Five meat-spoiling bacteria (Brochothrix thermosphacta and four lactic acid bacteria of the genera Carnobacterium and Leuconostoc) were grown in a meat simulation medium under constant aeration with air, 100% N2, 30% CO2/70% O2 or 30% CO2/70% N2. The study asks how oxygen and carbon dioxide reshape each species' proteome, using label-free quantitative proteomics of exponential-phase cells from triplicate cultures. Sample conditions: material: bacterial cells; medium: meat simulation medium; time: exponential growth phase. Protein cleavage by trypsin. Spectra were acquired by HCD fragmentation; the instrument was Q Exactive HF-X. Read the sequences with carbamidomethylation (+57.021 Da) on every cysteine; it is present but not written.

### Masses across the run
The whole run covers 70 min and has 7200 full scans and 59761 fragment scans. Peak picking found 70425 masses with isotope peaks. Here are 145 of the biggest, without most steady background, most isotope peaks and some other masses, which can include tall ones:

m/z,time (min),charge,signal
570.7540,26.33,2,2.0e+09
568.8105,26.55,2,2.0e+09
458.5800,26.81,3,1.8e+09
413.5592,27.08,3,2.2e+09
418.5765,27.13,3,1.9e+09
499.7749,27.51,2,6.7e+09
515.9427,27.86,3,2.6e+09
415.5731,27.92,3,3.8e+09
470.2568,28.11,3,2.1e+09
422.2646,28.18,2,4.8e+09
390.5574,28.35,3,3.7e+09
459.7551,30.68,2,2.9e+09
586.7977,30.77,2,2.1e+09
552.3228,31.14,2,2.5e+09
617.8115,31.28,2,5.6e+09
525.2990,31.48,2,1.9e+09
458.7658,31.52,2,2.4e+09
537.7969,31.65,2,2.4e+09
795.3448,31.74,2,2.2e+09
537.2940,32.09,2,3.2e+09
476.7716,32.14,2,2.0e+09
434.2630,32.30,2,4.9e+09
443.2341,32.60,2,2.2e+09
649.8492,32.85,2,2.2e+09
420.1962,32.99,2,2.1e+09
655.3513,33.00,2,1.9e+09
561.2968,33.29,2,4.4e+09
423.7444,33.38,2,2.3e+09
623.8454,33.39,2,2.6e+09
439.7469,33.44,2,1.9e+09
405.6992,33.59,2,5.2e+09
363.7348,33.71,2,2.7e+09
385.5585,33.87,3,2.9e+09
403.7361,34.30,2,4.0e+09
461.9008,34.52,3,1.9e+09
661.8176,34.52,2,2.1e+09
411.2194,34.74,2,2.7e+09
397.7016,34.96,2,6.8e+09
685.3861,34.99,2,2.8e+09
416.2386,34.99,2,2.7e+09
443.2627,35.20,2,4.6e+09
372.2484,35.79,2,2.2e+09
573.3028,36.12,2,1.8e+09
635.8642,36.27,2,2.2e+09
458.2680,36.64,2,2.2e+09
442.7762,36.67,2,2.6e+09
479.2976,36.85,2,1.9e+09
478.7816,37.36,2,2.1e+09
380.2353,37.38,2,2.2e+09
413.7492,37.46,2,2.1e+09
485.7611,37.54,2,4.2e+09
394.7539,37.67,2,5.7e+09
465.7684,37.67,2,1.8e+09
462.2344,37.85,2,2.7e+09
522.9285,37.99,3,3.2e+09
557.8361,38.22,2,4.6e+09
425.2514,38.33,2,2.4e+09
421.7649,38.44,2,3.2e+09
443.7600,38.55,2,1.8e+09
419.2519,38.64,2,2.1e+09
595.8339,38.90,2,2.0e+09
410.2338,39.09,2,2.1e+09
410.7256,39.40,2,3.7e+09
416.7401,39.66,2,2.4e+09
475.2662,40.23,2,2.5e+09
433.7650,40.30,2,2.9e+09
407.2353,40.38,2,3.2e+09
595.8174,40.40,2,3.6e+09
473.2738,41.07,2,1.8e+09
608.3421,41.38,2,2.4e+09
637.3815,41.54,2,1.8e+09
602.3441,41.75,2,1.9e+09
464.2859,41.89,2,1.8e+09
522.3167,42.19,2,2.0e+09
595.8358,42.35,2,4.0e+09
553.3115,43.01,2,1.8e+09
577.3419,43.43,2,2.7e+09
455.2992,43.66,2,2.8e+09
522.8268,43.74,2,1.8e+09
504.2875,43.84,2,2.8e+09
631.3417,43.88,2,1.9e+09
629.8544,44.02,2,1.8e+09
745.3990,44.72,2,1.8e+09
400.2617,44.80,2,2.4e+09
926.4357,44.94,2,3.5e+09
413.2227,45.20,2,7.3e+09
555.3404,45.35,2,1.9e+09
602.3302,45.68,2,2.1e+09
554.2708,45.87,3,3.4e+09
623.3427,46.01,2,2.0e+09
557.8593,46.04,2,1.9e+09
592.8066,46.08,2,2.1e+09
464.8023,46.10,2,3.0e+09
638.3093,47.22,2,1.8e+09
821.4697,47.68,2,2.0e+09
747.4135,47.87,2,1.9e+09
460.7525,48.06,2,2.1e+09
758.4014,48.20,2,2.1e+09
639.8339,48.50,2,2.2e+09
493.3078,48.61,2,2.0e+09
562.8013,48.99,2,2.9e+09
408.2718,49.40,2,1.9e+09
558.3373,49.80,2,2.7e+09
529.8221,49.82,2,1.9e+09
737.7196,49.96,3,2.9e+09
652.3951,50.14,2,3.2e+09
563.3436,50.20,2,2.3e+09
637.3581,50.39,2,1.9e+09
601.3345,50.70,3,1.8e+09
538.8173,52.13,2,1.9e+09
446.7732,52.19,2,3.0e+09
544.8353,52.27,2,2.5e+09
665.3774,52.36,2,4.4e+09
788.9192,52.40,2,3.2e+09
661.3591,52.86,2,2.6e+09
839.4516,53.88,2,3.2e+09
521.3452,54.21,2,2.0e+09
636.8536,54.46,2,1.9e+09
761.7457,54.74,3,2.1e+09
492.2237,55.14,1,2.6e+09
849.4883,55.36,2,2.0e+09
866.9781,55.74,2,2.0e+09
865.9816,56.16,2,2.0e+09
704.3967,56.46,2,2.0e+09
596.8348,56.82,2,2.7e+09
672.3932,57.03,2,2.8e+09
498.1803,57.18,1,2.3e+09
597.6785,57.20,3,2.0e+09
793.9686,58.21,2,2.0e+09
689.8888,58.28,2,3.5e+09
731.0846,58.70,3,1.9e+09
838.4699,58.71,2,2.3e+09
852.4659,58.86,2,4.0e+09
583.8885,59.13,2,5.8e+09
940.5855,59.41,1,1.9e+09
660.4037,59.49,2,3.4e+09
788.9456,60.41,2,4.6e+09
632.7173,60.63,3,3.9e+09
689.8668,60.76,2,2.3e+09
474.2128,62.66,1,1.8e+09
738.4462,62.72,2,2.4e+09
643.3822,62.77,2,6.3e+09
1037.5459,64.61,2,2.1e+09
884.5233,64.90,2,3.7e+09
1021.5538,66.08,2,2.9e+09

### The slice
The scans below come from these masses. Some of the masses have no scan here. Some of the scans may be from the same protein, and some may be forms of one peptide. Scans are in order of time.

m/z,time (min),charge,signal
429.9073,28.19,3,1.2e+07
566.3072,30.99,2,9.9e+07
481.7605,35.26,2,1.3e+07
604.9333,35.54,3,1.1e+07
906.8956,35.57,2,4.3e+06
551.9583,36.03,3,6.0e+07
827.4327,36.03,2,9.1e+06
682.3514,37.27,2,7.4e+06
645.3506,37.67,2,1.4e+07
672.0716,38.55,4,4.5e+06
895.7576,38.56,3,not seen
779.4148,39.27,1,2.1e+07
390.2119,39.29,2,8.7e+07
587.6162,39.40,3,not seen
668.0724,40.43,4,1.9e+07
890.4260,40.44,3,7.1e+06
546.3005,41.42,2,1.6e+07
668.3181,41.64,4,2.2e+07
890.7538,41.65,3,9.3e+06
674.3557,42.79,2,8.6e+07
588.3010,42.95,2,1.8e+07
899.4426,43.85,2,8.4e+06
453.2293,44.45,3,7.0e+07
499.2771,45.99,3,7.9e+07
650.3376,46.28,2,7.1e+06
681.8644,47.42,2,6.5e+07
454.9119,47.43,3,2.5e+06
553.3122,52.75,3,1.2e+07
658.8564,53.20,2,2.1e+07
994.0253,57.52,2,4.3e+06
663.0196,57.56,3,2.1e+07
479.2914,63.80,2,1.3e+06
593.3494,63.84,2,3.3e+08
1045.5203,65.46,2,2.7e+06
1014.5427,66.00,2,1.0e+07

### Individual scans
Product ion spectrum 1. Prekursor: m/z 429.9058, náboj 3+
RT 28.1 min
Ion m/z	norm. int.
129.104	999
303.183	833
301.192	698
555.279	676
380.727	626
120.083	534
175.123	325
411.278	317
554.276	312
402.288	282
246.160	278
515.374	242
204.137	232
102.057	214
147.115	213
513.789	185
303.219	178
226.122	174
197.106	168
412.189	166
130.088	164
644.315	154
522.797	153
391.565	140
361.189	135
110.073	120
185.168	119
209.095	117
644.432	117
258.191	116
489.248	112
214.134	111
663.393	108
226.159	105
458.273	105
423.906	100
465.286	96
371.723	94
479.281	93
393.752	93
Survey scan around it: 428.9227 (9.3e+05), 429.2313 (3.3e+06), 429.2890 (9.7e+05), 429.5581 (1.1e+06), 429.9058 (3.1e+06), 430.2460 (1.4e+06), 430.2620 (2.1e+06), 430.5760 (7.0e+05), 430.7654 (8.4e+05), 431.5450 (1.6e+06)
Fragment assignments:
immonium E: 102.057
y1: 175.123
b2-H2O: 226.122
y4++: 258.191
y2: 303.219
y10+++: 391.565
y7++: 393.752
y3: 402.288
prec-H2O+++: 423.906
y8++: 458.273
y9-H2O++: 513.789
y4: 515.374
y9++: 522.797
Best hit: DKEEAAELVKR (probable)
From: Carbamoyl phosphate synthase large chain (carB, A0A1D2LXX8)

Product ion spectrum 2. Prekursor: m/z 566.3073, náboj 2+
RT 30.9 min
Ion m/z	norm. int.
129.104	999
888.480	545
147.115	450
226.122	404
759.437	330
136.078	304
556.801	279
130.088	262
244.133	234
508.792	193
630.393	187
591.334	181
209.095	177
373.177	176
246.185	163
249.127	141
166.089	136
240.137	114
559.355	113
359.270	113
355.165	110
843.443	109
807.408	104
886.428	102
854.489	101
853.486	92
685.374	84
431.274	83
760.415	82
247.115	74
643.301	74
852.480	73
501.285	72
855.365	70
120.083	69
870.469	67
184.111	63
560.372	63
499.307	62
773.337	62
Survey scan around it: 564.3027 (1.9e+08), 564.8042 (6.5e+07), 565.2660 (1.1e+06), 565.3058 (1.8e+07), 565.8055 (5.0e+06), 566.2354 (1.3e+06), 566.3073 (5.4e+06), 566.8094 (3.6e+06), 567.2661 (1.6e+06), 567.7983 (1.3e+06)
Fragment assignments:
y1-H2O: 129.104
y1-NH3: 130.088
y1: 147.115
b2-H2O: 226.122
b2: 244.133
y2: 246.185
b3-H2O: 355.165
y3: 359.270
b3: 373.177
y9++: 508.792
y5: 559.355
y6: 630.393
y7: 759.437
b7: 773.337
y8-H2O: 870.469
b8: 886.428
y8: 888.480
Best hit: DKEEAAELVK (confident)
From: Carbamoyl phosphate synthase large chain (carB, A0A1D2LXX8)

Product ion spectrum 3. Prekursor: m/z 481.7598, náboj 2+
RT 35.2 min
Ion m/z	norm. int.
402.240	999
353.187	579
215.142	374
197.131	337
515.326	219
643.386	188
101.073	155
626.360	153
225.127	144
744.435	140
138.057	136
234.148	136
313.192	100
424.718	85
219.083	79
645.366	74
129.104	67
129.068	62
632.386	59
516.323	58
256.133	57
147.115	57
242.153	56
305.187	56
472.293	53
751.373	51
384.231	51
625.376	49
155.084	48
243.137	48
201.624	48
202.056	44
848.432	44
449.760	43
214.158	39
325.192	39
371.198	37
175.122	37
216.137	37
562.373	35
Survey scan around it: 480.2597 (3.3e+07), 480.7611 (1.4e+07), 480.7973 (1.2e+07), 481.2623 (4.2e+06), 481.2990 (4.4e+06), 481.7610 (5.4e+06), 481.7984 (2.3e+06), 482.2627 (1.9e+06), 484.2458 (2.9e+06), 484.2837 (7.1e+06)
Fragment assignments:
b2-CH4SO: 155.084
y1: 175.122
b2: 219.083
prec-CH4SO++: 449.760
y4: 516.323
y5: 645.366
y6: 744.435
Best hit: AM(ox)VEVLER (probable)
From: Iron-sulfur oxidase component (lutA, A0A1D2K8Z4)

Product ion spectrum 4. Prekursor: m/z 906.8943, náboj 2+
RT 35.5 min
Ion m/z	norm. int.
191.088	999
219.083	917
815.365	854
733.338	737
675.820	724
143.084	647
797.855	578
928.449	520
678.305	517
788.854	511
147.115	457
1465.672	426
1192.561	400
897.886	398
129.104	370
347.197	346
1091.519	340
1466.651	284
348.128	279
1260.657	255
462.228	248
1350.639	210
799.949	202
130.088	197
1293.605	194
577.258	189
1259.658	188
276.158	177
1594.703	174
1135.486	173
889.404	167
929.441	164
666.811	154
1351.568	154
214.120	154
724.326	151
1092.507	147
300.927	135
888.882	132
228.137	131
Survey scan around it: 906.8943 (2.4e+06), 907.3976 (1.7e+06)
Fragment assignments:
y1-H2O: 129.104
y1-NH3: 130.088
y1: 147.115
a2: 191.088
b2: 219.083
y2: 276.158
y3: 347.197
b3: 348.128
y4: 462.228
y5: 577.258
y12-H2O++: 666.811
y12++: 675.820
y6: 678.305
y13-H2O++: 724.326
y13++: 733.338
y14-H2O++: 788.854
y14++: 797.855
y7: 815.365
prec-H2O++: 897.886
y8: 928.449
y9: 1091.519
b10: 1135.486
y10: 1192.561
y11: 1293.605
y12: 1350.639
b12: 1351.568
y13: 1465.672
y14: 1594.703
Best hit: SMEN(deam)GTTYLHTDDAEK (confident)
From: Carbamoyl phosphate synthase large chain (carB, A0A1D2LXX8)

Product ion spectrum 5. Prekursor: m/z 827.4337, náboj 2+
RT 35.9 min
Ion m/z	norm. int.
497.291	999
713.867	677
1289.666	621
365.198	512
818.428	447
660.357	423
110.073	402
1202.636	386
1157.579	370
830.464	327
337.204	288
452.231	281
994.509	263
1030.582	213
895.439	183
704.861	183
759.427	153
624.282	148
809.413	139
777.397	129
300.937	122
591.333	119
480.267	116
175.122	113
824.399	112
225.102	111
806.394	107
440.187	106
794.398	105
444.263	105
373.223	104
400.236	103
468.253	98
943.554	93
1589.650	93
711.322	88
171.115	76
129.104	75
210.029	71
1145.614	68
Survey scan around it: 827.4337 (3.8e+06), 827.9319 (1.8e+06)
Fragment assignments:
immonium H: 110.073
int(AV): 171.115
y1: 175.122
int(HS): 225.102
a4: 337.204
b4: 365.198
y3: 400.236
b5: 452.231
y4-NH3: 480.267
y4: 497.291
b7: 624.282
y5: 660.357
y13-H2O++: 704.861
b8: 711.322
y13++: 713.867
y6: 759.427
b9-H2O: 806.394
prec-H2O++: 818.428
b9: 824.399
y7: 830.464
b10: 895.439
y8: 943.554
b11: 994.509
y9: 1030.582
y10: 1145.614
b12: 1157.579
y11: 1202.636
y12: 1289.666
Best hit: AGVHSGDSIAVYPPQR (confident)
From: Carbamoyl phosphate synthase large chain (carB, A0A1D2LXX8)

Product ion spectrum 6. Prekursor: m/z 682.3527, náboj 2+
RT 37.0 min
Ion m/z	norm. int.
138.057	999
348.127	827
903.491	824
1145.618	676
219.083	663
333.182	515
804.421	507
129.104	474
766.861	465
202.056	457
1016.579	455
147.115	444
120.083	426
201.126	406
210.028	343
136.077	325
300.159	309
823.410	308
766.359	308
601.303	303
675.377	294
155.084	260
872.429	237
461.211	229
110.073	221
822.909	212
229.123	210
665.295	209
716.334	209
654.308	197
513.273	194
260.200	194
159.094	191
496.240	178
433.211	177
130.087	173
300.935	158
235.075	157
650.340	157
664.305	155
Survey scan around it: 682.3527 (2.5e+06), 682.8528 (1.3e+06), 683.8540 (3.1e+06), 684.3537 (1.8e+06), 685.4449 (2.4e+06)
Fragment assignments:
y1-H2O: 129.104
y1-NH3: 130.087
y1: 147.115
b2-CH4SO: 155.084
b2: 219.083
y2: 260.200
b3: 348.127
b4: 461.211
y6: 675.377
y7: 804.421
y8: 903.491
y9: 1016.579
y10: 1145.618
Best hit: AM(ox)EIVESQAELK (confident)
From: Carbamoyl phosphate synthase large chain (carB, A0A1D2LXX8)

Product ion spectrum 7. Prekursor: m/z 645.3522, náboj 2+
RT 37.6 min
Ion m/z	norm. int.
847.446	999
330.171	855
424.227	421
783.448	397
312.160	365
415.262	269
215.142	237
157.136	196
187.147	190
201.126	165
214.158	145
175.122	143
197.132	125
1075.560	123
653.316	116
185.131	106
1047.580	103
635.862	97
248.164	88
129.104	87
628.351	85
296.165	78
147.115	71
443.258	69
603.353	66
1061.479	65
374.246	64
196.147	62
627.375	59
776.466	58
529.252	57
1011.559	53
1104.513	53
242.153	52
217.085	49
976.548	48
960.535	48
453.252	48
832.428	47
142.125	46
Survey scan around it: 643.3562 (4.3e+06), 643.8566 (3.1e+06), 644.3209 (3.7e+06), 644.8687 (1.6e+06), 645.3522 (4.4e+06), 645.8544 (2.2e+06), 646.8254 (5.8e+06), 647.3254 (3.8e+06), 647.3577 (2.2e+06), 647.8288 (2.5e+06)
Fragment assignments:
y1-H2O: 129.104
y1: 147.115
a2: 187.147
b2-H2O: 197.132
b2: 215.142
int(TD): 217.085
y2: 248.164
b3-H2O: 312.160
b3: 330.171
a4: 415.262
y8++: 424.227
b4: 443.258
int(PM(ox)ANV): 529.252
y6: 603.353
y8-CH4SO: 783.448
y8: 847.446
y9: 960.535
y10-CH4SO: 1011.559
y10: 1075.560
Best hit: ITDIPM(ox)ANVATK (confident)
From: Carbamoyl phosphate synthase large chain (carB, A0A1D2LXX8)

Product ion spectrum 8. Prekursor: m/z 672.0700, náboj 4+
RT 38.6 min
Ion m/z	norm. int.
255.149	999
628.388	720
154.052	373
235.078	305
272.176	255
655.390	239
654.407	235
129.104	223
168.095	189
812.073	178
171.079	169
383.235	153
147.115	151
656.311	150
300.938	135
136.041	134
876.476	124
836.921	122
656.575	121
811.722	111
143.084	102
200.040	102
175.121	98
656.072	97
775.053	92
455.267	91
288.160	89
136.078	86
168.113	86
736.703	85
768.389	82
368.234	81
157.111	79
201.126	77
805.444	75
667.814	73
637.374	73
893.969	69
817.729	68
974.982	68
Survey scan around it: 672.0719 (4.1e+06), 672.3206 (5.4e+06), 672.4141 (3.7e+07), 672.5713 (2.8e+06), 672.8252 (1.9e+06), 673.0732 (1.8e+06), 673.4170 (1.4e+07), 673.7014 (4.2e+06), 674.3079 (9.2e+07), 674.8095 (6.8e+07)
Fragment assignments:
y1-H2O: 129.104
immonium Y: 136.078
y1: 147.115
b2-CH4SO: 171.079
b2: 235.078
prec-CH4SO++++: 656.072
prec-NH3++++: 667.814
y20+++: 736.703
y14++: 768.389
y7: 805.444
y22+++: 817.729
y15++: 836.921
y8: 876.476
y17++: 974.982
Best hit: SM(ox)ENGTTYLHTDDAEKADTVTLEK (probable)
From: Carbamoyl phosphate synthase large chain (carB, A0A1D2LXX8)

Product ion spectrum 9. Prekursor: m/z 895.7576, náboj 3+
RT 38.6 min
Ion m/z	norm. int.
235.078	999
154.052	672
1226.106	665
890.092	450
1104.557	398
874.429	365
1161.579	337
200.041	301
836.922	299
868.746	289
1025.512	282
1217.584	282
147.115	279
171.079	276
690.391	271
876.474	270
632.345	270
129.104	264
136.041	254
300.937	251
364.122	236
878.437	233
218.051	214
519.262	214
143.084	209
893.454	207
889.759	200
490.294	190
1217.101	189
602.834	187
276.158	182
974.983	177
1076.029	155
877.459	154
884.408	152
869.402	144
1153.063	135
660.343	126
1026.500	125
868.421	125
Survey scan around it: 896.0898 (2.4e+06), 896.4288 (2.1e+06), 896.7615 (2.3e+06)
The same neutral mass as scan 8, in a different charge state and at about the same time. Recurring here: scan 8's b2, y1, y8, y15++ and y17++.
Fragment assignments:
y1-H2O: 129.104
y1: 147.115
b2-CH4SO: 171.079
b2: 235.078
y2: 276.158
b3: 364.122
y4: 490.294
y11++: 602.834
y12++: 660.343
y6: 690.391
y15++: 836.922
y8: 876.474
prec-H2O+++: 889.759
prec-NH3+++: 890.092
y16++: 893.454
y17++: 974.983
y18++: 1025.512
y19++: 1076.029
y20++: 1104.557
y21-NH3++: 1153.063
y21++: 1161.579
y22-H2O++: 1217.101
y22-NH3++: 1217.584
y22++: 1226.106
Best hit: SM(ox)ENGTTYLHTDDAEKADTVTLEK (confident)
From: Carbamoyl phosphate synthase large chain (carB, A0A1D2LXX8)

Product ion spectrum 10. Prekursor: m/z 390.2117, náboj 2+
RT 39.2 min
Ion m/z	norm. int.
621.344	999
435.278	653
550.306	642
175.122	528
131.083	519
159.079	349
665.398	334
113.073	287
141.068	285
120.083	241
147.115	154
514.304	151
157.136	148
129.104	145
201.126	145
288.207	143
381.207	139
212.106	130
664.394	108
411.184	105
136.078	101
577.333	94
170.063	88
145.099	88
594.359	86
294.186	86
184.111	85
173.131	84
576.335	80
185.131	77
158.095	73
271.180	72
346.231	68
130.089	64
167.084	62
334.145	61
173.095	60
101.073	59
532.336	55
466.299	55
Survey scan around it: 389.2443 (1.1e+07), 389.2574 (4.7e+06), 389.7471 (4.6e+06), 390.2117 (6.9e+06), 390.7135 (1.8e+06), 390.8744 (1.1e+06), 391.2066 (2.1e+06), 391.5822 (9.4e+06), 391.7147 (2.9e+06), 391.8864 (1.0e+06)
Fragment assignments:
immonium F: 120.083
a2: 131.083
b2-H2O: 141.068
int(TA-CO): 145.099
y1-NH3: 158.095
b2: 159.079
int(TA): 173.095
y1: 175.122
b3-H2O: 212.106
y2-NH3: 271.180
y2: 288.207
int(ADF): 334.145
prec-H2O++: 381.207
y3: 435.278
y4: 550.306
y5: 621.344
Best hit: GTADFLR (confident)
From: Carbamoyl phosphate synthase large chain (carB, A0A1D2LXX8)

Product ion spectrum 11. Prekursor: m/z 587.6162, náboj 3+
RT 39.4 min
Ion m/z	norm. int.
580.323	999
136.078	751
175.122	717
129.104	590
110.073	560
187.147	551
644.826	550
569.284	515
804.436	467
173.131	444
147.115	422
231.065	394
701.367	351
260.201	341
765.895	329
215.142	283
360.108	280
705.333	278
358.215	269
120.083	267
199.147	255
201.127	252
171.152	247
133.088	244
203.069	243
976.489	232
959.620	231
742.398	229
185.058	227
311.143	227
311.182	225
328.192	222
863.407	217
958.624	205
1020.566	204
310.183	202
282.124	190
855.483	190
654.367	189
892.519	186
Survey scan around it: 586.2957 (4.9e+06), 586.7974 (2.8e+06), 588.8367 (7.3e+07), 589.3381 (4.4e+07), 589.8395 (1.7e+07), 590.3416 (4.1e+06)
Fragment assignments:
immonium H: 110.073
y1-H2O: 129.104
immonium Y: 136.078
y1: 147.115
a2: 203.069
b2: 231.065
b3: 360.108
y11++: 644.826
y6: 654.367
y12++: 701.367
y13++: 765.895
Best hit: DDEIYRDEAAALHDK (probable)
From: Iron-sulfur oxidase component (lutA, A0A1D2K8Z4)

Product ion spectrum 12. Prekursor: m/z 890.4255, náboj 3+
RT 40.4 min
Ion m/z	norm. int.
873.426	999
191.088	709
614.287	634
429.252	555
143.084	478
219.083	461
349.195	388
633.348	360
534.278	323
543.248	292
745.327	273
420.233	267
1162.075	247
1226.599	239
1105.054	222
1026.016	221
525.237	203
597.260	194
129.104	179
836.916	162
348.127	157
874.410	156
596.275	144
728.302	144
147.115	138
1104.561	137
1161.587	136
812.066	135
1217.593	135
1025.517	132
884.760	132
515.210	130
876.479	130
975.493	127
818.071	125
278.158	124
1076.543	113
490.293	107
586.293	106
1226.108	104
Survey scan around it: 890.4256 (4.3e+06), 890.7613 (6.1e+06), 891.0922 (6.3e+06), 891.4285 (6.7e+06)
Against scan 8, the neutral mass is about 16.00 Da lighter. Shared peaks include scan 8's y1, y8 and y15++. Shifted by that mass: scan 8's b2 to 219.083.
Fragment assignments:
y1-H2O: 129.104
y1: 147.115
a2: 191.088
b2: 219.083
b3: 348.127
y4: 490.293
y15++: 836.916
y8: 876.479
y18++: 1025.517
y18++ M+1: 1026.016
y20++: 1104.561
y20++ M+1: 1105.054
y22-NH3++: 1217.593
Best hit: SMENGTTYLHTDDAEKADTVTLEK (probable)
From: Carbamoyl phosphate synthase large chain (carB, A0A1D2LXX8)

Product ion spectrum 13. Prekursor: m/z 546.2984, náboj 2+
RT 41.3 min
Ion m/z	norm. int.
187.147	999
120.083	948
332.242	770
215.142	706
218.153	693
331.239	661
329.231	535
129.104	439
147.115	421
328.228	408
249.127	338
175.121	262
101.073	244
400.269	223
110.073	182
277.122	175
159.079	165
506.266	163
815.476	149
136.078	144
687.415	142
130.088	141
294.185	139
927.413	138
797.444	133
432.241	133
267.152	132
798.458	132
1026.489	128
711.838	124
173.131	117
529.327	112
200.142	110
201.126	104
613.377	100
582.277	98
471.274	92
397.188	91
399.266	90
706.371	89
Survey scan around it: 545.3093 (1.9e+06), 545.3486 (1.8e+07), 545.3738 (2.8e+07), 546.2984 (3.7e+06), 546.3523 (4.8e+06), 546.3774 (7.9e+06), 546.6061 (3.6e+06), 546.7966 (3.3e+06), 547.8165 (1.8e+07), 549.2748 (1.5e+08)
Fragment assignments:
immonium F: 120.083
y1-NH3: 130.088
y1: 147.115
a2: 249.127
b2: 277.122
y6: 687.415
y7-H2O: 797.444
y7: 815.476
Best hit: FEQALNELK (probable)
From: Carbamoyl phosphate synthase large chain (carB, A0A1D2LXX8)

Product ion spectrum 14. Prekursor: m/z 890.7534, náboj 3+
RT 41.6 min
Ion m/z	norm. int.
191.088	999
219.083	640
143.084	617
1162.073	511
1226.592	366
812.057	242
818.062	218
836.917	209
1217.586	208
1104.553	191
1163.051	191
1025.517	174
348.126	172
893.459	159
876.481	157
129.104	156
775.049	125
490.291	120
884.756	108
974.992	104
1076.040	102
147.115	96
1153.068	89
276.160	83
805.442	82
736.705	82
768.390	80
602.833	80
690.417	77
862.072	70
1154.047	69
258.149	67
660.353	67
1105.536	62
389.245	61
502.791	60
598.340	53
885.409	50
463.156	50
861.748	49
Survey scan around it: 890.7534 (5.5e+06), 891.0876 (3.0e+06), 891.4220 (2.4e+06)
Against scan 12, the neutral mass is about 0.98 Da heavier. The peaks in common include scan 12's b2, b3, y1, y4, y8, y15++, y18++ and y20++.
Fragment assignments:
y1-H2O: 129.104
y1: 147.115
a2: 191.088
b2: 219.083
y2-H2O: 258.149
y2: 276.160
b3: 348.126
y3: 389.245
b4: 463.156
y4: 490.291
y9++: 502.791
y11++: 602.833
y12++: 660.353
y6: 690.417
y14++: 768.390
y21+++: 775.049
y7: 805.442
y22+++: 818.062
y15++: 836.917
y23+++: 861.748
y8: 876.481
prec-H2O+++: 884.756
y16++: 893.459
y17++: 974.992
y18++: 1025.517
y19++: 1076.040
y20++: 1104.553
y21-H2O++: 1153.068
y21++: 1162.073
y22-H2O++: 1217.586
y22++: 1226.592
Best hit: SMEN(deam)GTTYLHTDDAEKADTVTLEK (confident)
From: Carbamoyl phosphate synthase large chain (carB, A0A1D2LXX8)

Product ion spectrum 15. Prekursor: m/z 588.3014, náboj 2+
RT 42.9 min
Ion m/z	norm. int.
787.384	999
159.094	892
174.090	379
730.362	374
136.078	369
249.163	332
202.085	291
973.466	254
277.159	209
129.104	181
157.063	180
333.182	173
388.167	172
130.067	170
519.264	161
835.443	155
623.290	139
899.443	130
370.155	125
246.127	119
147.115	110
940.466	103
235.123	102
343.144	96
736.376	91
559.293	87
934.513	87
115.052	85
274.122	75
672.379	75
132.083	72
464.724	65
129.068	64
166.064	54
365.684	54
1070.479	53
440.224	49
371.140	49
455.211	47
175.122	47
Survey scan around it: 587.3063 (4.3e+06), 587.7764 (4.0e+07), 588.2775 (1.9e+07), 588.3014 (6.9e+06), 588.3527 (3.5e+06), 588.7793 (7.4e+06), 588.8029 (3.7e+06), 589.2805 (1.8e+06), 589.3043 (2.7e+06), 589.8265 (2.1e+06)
Fragment assignments:
immonium Y: 136.078
y1: 175.122
a2: 249.163
b2: 277.159
b3: 440.224
y5-CH4SO: 559.293
y5: 623.290
y6-CH4SO: 672.379
y6: 736.376
y7-CH4SO: 835.443
y7: 899.443
Best hit: LYYLTEAM(ox)R (confident)
From: Carbamoyl phosphate synthase large chain (carB, A0A1D2LXX8)

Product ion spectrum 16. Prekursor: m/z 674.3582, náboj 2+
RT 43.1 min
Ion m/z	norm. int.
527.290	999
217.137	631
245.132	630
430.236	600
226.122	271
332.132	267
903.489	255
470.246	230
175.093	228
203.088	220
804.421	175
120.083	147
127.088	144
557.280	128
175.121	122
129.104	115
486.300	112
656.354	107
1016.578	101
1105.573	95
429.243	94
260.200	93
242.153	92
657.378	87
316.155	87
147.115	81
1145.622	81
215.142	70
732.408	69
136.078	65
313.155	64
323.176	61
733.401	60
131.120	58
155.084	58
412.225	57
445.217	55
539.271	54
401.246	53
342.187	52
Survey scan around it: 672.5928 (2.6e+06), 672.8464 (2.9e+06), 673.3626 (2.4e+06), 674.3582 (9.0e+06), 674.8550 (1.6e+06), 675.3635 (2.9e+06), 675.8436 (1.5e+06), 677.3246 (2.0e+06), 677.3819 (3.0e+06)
Relative to scan 6, the neutral mass is about 15.99 Da lighter. Recurring here: scan 6's y1, y2, y7, y8, y9 and y10. Moved by the same mass: that scan's b2 to 203.088, b3 to 332.132, b4 to 445.217.
Fragment assignments:
y1-H2O: 129.104
y1: 147.115
a2: 175.093
b2: 203.088
y2: 260.200
int(VES): 316.155
b3: 332.132
int(IVES): 429.243
b4: 445.217
y7: 804.421
y8: 903.489
y9: 1016.578
y10: 1145.622
Best hit: AMEIVESQAELK (confident)
From: Carbamoyl phosphate synthase large chain (carB, A0A1D2LXX8)

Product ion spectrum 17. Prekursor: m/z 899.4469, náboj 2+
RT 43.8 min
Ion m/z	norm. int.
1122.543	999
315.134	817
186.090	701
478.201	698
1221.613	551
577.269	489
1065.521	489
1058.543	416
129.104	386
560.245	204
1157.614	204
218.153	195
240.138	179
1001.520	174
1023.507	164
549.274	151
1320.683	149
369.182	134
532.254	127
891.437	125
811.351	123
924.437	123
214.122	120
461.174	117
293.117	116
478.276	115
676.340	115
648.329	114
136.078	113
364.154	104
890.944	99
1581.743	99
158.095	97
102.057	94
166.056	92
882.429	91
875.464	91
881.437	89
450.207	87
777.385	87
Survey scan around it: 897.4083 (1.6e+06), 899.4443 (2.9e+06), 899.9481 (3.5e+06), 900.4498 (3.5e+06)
Fragment assignments:
immonium E: 102.057
y1-H2O: 129.104
immonium Y: 136.078
a2: 158.095
b2: 186.090
int(EY): 293.117
b3: 315.134
int(AEY): 364.154
a4: 450.207
b4-NH3: 461.174
b4: 478.201
y4: 478.276
a5: 549.274
b5-NH3: 560.245
b5: 577.269
b6: 676.340
y8: 881.437
y10-CH4SO: 1001.520
y11-CH4SO: 1058.543
y10: 1065.521
y11: 1122.543
y12-CH4SO: 1157.614
y12: 1221.613
y13: 1320.683
Best hit: NAEYVVGPSGSCVAM(ox)LK (confident)
From: Iron-sulfur oxidase component (lutA, A0A1D2K8Z4)

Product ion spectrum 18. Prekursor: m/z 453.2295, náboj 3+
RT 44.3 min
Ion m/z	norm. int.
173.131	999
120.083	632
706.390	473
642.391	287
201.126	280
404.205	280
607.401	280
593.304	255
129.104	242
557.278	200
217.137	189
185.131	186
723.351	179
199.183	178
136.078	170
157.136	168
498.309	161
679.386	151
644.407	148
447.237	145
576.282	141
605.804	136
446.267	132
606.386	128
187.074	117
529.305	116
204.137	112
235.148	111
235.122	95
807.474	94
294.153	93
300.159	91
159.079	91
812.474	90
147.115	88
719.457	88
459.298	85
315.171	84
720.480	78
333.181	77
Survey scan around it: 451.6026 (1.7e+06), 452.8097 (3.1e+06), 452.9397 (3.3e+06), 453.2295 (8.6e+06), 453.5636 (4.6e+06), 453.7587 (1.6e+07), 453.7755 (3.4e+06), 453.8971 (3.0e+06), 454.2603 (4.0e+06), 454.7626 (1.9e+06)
Fragment assignments:
immonium F: 120.083
a2: 217.137
y10+++: 404.205
y4: 447.237
y9++: 557.278
y5: 576.282
y10++: 605.804
y6: 723.351
Best hit: FPFDKFESANR (confident)
From: Carbamoyl phosphate synthase large chain (carB, A0A1D2LXX8)

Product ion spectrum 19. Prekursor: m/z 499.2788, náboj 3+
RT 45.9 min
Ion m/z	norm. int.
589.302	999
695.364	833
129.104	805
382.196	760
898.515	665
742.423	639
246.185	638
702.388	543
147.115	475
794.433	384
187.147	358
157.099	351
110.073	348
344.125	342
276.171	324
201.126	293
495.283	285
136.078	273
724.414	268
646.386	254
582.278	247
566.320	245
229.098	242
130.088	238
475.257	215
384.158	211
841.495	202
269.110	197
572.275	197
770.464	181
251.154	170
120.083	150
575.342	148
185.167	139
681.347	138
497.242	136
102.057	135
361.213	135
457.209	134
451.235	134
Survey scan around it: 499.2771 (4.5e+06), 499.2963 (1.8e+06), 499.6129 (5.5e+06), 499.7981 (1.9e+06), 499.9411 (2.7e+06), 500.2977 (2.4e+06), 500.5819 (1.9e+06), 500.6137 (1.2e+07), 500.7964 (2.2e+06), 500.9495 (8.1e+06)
Fragment assignments:
immonium E: 102.057
immonium H: 110.073
y1-H2O: 129.104
y1-NH3: 130.088
y1: 147.115
int(NN): 229.098
y2: 246.185
int(HI): 251.154
int(MH): 269.110
int(NND): 344.125
y3: 361.213
b3: 382.196
int(HIAE): 451.235
int(LNND): 457.209
y4: 475.257
b4: 495.283
b5: 566.320
y5-NH3: 572.275
y5: 589.302
b6: 695.364
y6: 702.388
b7: 794.433
Best hit: IMHIAEVLNNDVK (confident)
From: Iron-sulfur oxidase component (lutA, A0A1D2K8Z4)

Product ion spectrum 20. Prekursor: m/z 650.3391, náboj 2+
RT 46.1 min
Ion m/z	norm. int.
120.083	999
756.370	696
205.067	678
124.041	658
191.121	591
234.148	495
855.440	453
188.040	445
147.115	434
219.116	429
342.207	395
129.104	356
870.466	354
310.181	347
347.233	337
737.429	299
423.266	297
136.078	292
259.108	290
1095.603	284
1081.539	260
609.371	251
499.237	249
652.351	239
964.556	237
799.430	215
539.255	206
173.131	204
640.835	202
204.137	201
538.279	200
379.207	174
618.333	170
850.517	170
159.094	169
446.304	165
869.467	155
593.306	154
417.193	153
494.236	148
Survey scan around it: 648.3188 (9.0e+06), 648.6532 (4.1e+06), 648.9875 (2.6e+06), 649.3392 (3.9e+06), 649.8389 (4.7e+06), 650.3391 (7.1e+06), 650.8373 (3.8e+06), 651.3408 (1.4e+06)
Fragment assignments:
y1-H2O: 129.104
immonium Y: 136.078
y1: 147.115
b2: 205.067
y2: 234.148
y3: 347.233
y4: 446.304
b5-CH4SO: 499.237
y5: 609.371
prec-CH4SO++: 618.333
y6: 737.429
y7: 850.517
y8: 964.556
y9: 1095.603
Best hit: GM(ox)MNIQYVISK (probable)
From: Carbamoyl phosphate synthase large chain (carB, A0A1D2LXX8)

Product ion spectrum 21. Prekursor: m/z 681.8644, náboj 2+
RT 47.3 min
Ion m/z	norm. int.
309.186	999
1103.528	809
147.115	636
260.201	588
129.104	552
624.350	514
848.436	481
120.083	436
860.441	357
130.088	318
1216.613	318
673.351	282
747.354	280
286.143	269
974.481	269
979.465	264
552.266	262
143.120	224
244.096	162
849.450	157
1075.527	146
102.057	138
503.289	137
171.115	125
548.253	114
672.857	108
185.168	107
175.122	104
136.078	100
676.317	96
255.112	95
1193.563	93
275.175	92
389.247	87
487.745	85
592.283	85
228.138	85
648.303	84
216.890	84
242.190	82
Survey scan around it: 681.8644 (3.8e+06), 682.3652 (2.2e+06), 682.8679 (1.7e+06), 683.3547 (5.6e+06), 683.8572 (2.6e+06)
Fragment assignments:
immonium E: 102.057
immonium F: 120.083
y1-H2O: 129.104
y1-NH3: 130.088
y1: 147.115
int(LN): 228.138
y2-H2O: 242.190
int(NE): 244.096
b2-NH3: 255.112
y2: 260.201
y3: 389.247
b8++: 487.745
y4: 503.289
b4: 548.253
b9++: 552.266
y10++: 624.350
prec-H2O++: 672.857
prec-NH3++: 673.351
b5: 676.317
b6: 747.354
b7: 860.441
b8: 974.481
a9: 1075.527
b9: 1103.528
b10: 1216.613
Best hit: DRFEQALNELK (confident)
From: Carbamoyl phosphate synthase large chain (carB, A0A1D2LXX8)
Likely also present: GIDVMSLQTEDR, 2+, precursor 682.34. Ions: b2 171.115, y1 175.122, b3 286.143, y5 648.303, y8 979.465, y10 1193.563

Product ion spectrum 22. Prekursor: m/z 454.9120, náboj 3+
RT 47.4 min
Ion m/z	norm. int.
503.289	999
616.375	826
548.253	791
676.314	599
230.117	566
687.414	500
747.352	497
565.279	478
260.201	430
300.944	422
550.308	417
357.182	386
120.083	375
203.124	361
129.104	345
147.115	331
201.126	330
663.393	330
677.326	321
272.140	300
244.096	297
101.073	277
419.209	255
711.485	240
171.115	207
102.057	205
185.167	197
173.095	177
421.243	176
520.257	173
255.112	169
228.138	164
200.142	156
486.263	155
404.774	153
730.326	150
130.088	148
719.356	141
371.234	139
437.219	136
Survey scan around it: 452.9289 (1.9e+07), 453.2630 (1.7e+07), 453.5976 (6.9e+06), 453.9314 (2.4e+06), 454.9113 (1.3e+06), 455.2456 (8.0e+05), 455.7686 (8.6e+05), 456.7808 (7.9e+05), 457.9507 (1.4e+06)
Same neutral mass as scan 21, at another charge and at about the same time. Shared peaks include that scan's b4, b5, b6, y1, y2 and y4.
Fragment assignments:
immonium Q: 101.073
immonium E: 102.057
immonium F: 120.083
y1-H2O: 129.104
y1-NH3: 130.088
y1: 147.115
int(LN-CO): 200.142
int(LN): 228.138
int(NE): 244.096
b2-NH3: 255.112
y2: 260.201
b2: 272.140
int(LNE): 357.182
y3-H2O: 371.234
b3: 419.209
y4-NH3: 486.263
y4: 503.289
a4: 520.257
b4: 548.253
y5: 616.375
b5: 676.314
y6: 687.414
a6: 719.356
b6-NH3: 730.326
b6: 747.352
Best hit: DRFEQALNELK (confident)
From: Carbamoyl phosphate synthase large chain (carB, A0A1D2LXX8)

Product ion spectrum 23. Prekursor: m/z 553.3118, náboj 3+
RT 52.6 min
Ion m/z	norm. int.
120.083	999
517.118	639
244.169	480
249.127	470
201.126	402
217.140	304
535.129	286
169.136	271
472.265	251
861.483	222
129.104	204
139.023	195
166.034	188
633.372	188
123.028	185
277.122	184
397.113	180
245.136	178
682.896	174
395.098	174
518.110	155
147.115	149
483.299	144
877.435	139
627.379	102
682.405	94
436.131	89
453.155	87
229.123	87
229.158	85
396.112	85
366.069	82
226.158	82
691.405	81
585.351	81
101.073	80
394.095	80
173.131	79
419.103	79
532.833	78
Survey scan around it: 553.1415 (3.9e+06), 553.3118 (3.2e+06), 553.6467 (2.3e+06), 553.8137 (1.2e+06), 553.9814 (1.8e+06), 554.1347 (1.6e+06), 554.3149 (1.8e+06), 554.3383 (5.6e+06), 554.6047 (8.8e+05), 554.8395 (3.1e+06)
Fragment assignments:
immonium Q: 101.073
immonium F: 120.083
y1-H2O: 129.104
y1: 147.115
y2-H2O: 226.158
y2: 244.169
a2: 249.127
b2: 277.122
y4: 472.265
y5: 585.351
y11++: 627.379
y12-H2O++: 682.405
y12-NH3++: 682.896
y12++: 691.405
Best hit: FEQALNELKIPMPK (probable)
From: Carbamoyl phosphate synthase large chain (carB, A0A1D2LXX8)

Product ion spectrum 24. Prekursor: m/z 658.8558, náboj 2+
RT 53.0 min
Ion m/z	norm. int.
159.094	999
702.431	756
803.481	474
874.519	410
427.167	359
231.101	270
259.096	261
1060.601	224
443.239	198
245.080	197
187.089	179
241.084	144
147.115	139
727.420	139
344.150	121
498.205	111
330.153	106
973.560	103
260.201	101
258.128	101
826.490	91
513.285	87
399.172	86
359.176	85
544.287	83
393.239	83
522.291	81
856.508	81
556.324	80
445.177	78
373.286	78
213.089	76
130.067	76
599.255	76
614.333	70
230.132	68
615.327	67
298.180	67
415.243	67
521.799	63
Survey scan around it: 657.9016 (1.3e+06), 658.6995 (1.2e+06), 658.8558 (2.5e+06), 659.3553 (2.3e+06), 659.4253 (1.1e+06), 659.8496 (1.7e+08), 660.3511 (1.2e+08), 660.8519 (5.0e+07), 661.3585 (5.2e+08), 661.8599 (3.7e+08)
Fragment assignments:
b2: 245.080
b3: 344.150
y5: 614.333
y6: 727.420
y7: 826.490
y8: 973.560
Best hit: DEVFVIEVNPR (probable)
From: Carbamoyl phosphate synthase large chain (carB, A0A1D2LXX8)
Likely also present: EEWATPTMIIK, 2+, precursor 659.85. Ions: y1 147.115, b2 259.096, y2 260.201, y3 373.286, b3 445.177, y6 702.431, y7 803.481, y8 874.519, y9 1060.601

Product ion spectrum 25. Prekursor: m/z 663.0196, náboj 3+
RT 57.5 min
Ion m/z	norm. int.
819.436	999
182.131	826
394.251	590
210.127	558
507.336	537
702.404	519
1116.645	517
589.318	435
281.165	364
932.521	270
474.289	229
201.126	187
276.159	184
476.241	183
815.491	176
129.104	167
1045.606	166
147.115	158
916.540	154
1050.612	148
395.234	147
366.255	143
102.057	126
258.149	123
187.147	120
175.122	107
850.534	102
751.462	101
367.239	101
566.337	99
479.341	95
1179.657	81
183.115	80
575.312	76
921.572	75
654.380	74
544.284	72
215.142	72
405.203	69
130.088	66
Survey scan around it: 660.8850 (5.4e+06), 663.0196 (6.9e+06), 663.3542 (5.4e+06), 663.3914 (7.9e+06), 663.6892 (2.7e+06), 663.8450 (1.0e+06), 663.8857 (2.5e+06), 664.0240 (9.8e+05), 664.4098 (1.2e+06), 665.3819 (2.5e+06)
Fragment assignments:
a1: 102.057
y1: 175.122
a2: 201.126
y3: 474.289
b5-H2O: 566.337
y4: 589.318
y5: 702.404
y6: 815.491
y7: 916.540
Best hit: EVNKIGEDGETLIDWIR (probable)
From: Carbamoyl phosphate synthase large chain (carB, A0A1D2LXX8)

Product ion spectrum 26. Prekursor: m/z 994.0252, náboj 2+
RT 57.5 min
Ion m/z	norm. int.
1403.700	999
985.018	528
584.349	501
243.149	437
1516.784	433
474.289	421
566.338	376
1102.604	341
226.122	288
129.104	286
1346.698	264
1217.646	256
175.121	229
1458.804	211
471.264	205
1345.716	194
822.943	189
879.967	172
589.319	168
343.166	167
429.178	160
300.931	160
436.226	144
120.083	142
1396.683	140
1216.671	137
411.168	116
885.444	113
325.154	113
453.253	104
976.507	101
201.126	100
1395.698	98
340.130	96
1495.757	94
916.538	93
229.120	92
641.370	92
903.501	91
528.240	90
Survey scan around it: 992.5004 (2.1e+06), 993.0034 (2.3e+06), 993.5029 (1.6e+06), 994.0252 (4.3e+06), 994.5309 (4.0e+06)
Same neutral mass as scan 25, in a different charge state and at about the same time. Shared peaks include that scan's y1, y3, y4 and y7.
Fragment assignments:
y1: 175.121
a2: 201.126
b2: 229.120
int(NK): 243.149
b3-H2O: 325.154
b3: 343.166
b4-H2O: 453.253
b4: 471.264
y3: 474.289
b5-H2O: 566.338
b5: 584.349
y4: 589.319
b6: 641.370
y14++: 822.943
y15++: 879.967
b8: 885.444
y7: 916.538
prec-H2O++: 985.018
y9: 1102.604
y12: 1403.700
b14-H2O: 1495.757
y13: 1516.784
Best hit: EVNKIGEDGETLIDWIR (confident)
From: Carbamoyl phosphate synthase large chain (carB, A0A1D2LXX8)
Likely also present: ENNAVIEAELTNEIIASR, 2+, precursor 993.52. Ions: b4 429.178, y8 903.501, y11 1216.671, y12 1345.716, y13 1458.804

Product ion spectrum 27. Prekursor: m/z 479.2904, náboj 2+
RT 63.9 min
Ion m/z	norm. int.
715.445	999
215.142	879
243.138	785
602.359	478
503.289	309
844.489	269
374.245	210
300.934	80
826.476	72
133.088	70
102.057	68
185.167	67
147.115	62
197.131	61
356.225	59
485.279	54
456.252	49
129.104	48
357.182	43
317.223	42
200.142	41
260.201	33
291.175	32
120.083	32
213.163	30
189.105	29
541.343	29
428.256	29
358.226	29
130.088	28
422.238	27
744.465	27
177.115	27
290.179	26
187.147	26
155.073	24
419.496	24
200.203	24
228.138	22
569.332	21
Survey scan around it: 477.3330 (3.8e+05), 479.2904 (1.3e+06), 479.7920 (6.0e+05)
Fragment assignments:
immonium E: 102.057
y1-H2O: 129.104
y1-NH3: 130.088
y1: 147.115
int(IV-CO): 185.167
int(IV): 213.163
a2: 215.142
int(GGL): 228.138
b2: 243.138
y2: 260.201
y3: 317.223
b3: 356.225
int(EGGL): 357.182
y7++: 358.226
y4: 374.245
y5-H2O: 485.279
y5: 503.289
y6: 602.359
y7: 715.445
y8-H2O: 826.476
y8: 844.489
Best hit: LEIVEGGLK (confident)
From: Carbamoyl phosphate synthase large chain (carB, A0A1D2LXX8)

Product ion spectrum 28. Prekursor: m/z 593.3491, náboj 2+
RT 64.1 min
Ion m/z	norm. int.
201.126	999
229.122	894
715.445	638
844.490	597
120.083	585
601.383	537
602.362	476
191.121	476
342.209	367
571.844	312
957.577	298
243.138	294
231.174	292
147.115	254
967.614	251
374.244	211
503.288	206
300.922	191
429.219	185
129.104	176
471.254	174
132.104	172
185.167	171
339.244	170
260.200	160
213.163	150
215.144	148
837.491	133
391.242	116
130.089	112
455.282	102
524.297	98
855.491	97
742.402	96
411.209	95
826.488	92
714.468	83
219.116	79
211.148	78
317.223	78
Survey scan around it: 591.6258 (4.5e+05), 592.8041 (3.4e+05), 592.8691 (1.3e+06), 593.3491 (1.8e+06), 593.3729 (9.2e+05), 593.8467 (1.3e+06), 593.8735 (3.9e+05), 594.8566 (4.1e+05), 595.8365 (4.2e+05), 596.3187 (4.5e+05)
Compared with scan 27, the neutral mass is about 228.12 Da heavier. Shared peaks include scan 27's y1, y2, y3, y4, y5, y6, y7 and y8. Moved by the same mass: scan 27's b2 to 471.254 (b4 here).
Fragment assignments:
y1-H2O: 129.104
y1-NH3: 130.089
y1: 147.115
int(IV-CO): 185.167
a2: 201.126
int(IV): 213.163
int(LE-CO): 215.144
b2: 229.122
int(LE): 243.138
y2: 260.200
y3: 317.223
b3: 342.209
y4: 374.244
b4: 471.254
y5: 503.288
y6: 602.362
y7: 715.445
y8-H2O: 826.488
y8: 844.490
y9: 957.577
Best hit: DLLEIVEGGLK (confident)
From: Carbamoyl phosphate synthase large chain (carB, A0A1D2LXX8)

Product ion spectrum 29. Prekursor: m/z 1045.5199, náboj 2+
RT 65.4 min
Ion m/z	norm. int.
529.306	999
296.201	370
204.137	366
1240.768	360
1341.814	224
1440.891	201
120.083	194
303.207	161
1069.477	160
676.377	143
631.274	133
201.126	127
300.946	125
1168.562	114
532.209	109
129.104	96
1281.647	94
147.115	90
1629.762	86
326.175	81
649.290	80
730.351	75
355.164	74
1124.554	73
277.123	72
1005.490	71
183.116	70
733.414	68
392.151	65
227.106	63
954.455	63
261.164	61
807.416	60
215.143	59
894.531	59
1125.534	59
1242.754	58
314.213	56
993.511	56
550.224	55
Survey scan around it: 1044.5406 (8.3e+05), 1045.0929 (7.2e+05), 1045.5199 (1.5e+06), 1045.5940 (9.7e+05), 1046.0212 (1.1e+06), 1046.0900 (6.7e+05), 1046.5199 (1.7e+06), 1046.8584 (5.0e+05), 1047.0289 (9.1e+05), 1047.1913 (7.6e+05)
Fragment assignments:
immonium F: 120.083
y1-H2O: 129.104
y1: 147.115
b2-H2O: 183.116
b2: 201.126
y2: 204.137
int(TI): 215.143
int(PE): 227.106
int(IF): 261.164
b3-H2O: 296.201
y3: 303.207
b3: 314.213
int(PEV): 326.175
y5: 529.306
y6: 676.377
y7: 807.416
y8: 954.455
y9-CH4SO: 1005.490
y9: 1069.477
y10: 1168.562
y11: 1281.647
y14: 1629.762
Best hit: VTIFSTCLVDM(ox)MFPEVGK (probable) / VTIFSTCLVDMM(ox)FPEVGK (unlikely)
From: Iron-sulfur oxidase component (lutA, A0A1D2K8Z4)

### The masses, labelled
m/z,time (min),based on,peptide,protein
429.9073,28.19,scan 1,DKEEAAELVKR,carB
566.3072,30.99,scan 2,DKEEAAELVK,carB
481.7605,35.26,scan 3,AM(ox)VEVLER,lutA
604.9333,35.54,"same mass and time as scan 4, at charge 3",SMEN(deam)GTTYLHTDDAEK,carB
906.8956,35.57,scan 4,SMEN(deam)GTTYLHTDDAEK,carB
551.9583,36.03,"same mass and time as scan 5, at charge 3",AGVHSGDSIAVYPPQR,carB
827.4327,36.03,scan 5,AGVHSGDSIAVYPPQR,carB
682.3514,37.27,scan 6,AM(ox)EIVESQAELK,carB
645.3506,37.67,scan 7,ITDIPM(ox)ANVATK,carB
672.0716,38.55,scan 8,SM(ox)ENGTTYLHTDDAEKADTVTLEK,carB
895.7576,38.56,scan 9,SM(ox)ENGTTYLHTDDAEKADTVTLEK,carB
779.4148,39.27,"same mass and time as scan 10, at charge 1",GTADFLR,carB
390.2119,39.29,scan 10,GTADFLR,carB
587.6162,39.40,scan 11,DDEIYRDEAAALHDK,lutA
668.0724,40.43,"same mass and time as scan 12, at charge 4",SMENGTTYLHTDDAEKADTVTLEK,carB
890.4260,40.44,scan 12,SMENGTTYLHTDDAEKADTVTLEK,carB
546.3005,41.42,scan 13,FEQALNELK,carB
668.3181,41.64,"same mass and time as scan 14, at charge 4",SMEN(deam)GTTYLHTDDAEKADTVTLEK,carB
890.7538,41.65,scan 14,SMEN(deam)GTTYLHTDDAEKADTVTLEK,carB
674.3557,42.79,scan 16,AMEIVESQAELK,carB
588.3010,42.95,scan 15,LYYLTEAM(ox)R,carB
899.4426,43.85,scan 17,NAEYVVGPSGSCVAM(ox)LK,lutA
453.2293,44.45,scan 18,FPFDKFESANR,carB
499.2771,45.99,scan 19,IMHIAEVLNNDVK,lutA
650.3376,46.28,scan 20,GM(ox)MNIQYVISK,carB
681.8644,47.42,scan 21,DRFEQALNELK,carB
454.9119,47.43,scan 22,DRFEQALNELK,carB
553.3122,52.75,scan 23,FEQALNELKIPMPK,carB
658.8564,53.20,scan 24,DEVFVIEVNPR,carB
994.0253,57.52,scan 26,EVNKIGEDGETLIDWIR,carB
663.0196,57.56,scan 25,EVNKIGEDGETLIDWIR,carB
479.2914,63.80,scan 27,LEIVEGGLK,carB
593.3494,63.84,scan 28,DLLEIVEGGLK,carB
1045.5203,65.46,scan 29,VTIFSTCLVDM(ox)MFPEVGK (site uncertain),lutA
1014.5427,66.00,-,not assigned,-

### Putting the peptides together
- Scans 1, 2, 4, 5, 6, 7, 8, 9, 10, 12, 13, 14, 15, 16, 18, 20, 21, 22, 23, 24, 25, 26, 27 and 28: 18 peptides of Carbamoyl phosphate synthase large chain (carB, A0A1D2LXX8). These scans cover residues 187-197, 360-370, 399-422, 432-440, 668-683, 716-727, 776-791, 815-836, 847-858, 946-956, 969-975 and 983-999 of its 1058 residues.
- Scans 3, 11, 17, 19 and 29: 5 peptides of Iron-sulfur oxidase component (lutA, A0A1D2K8Z4). These scans cover residues 3-28, 68-84, 92-106 and 228-240 of its 243 residues.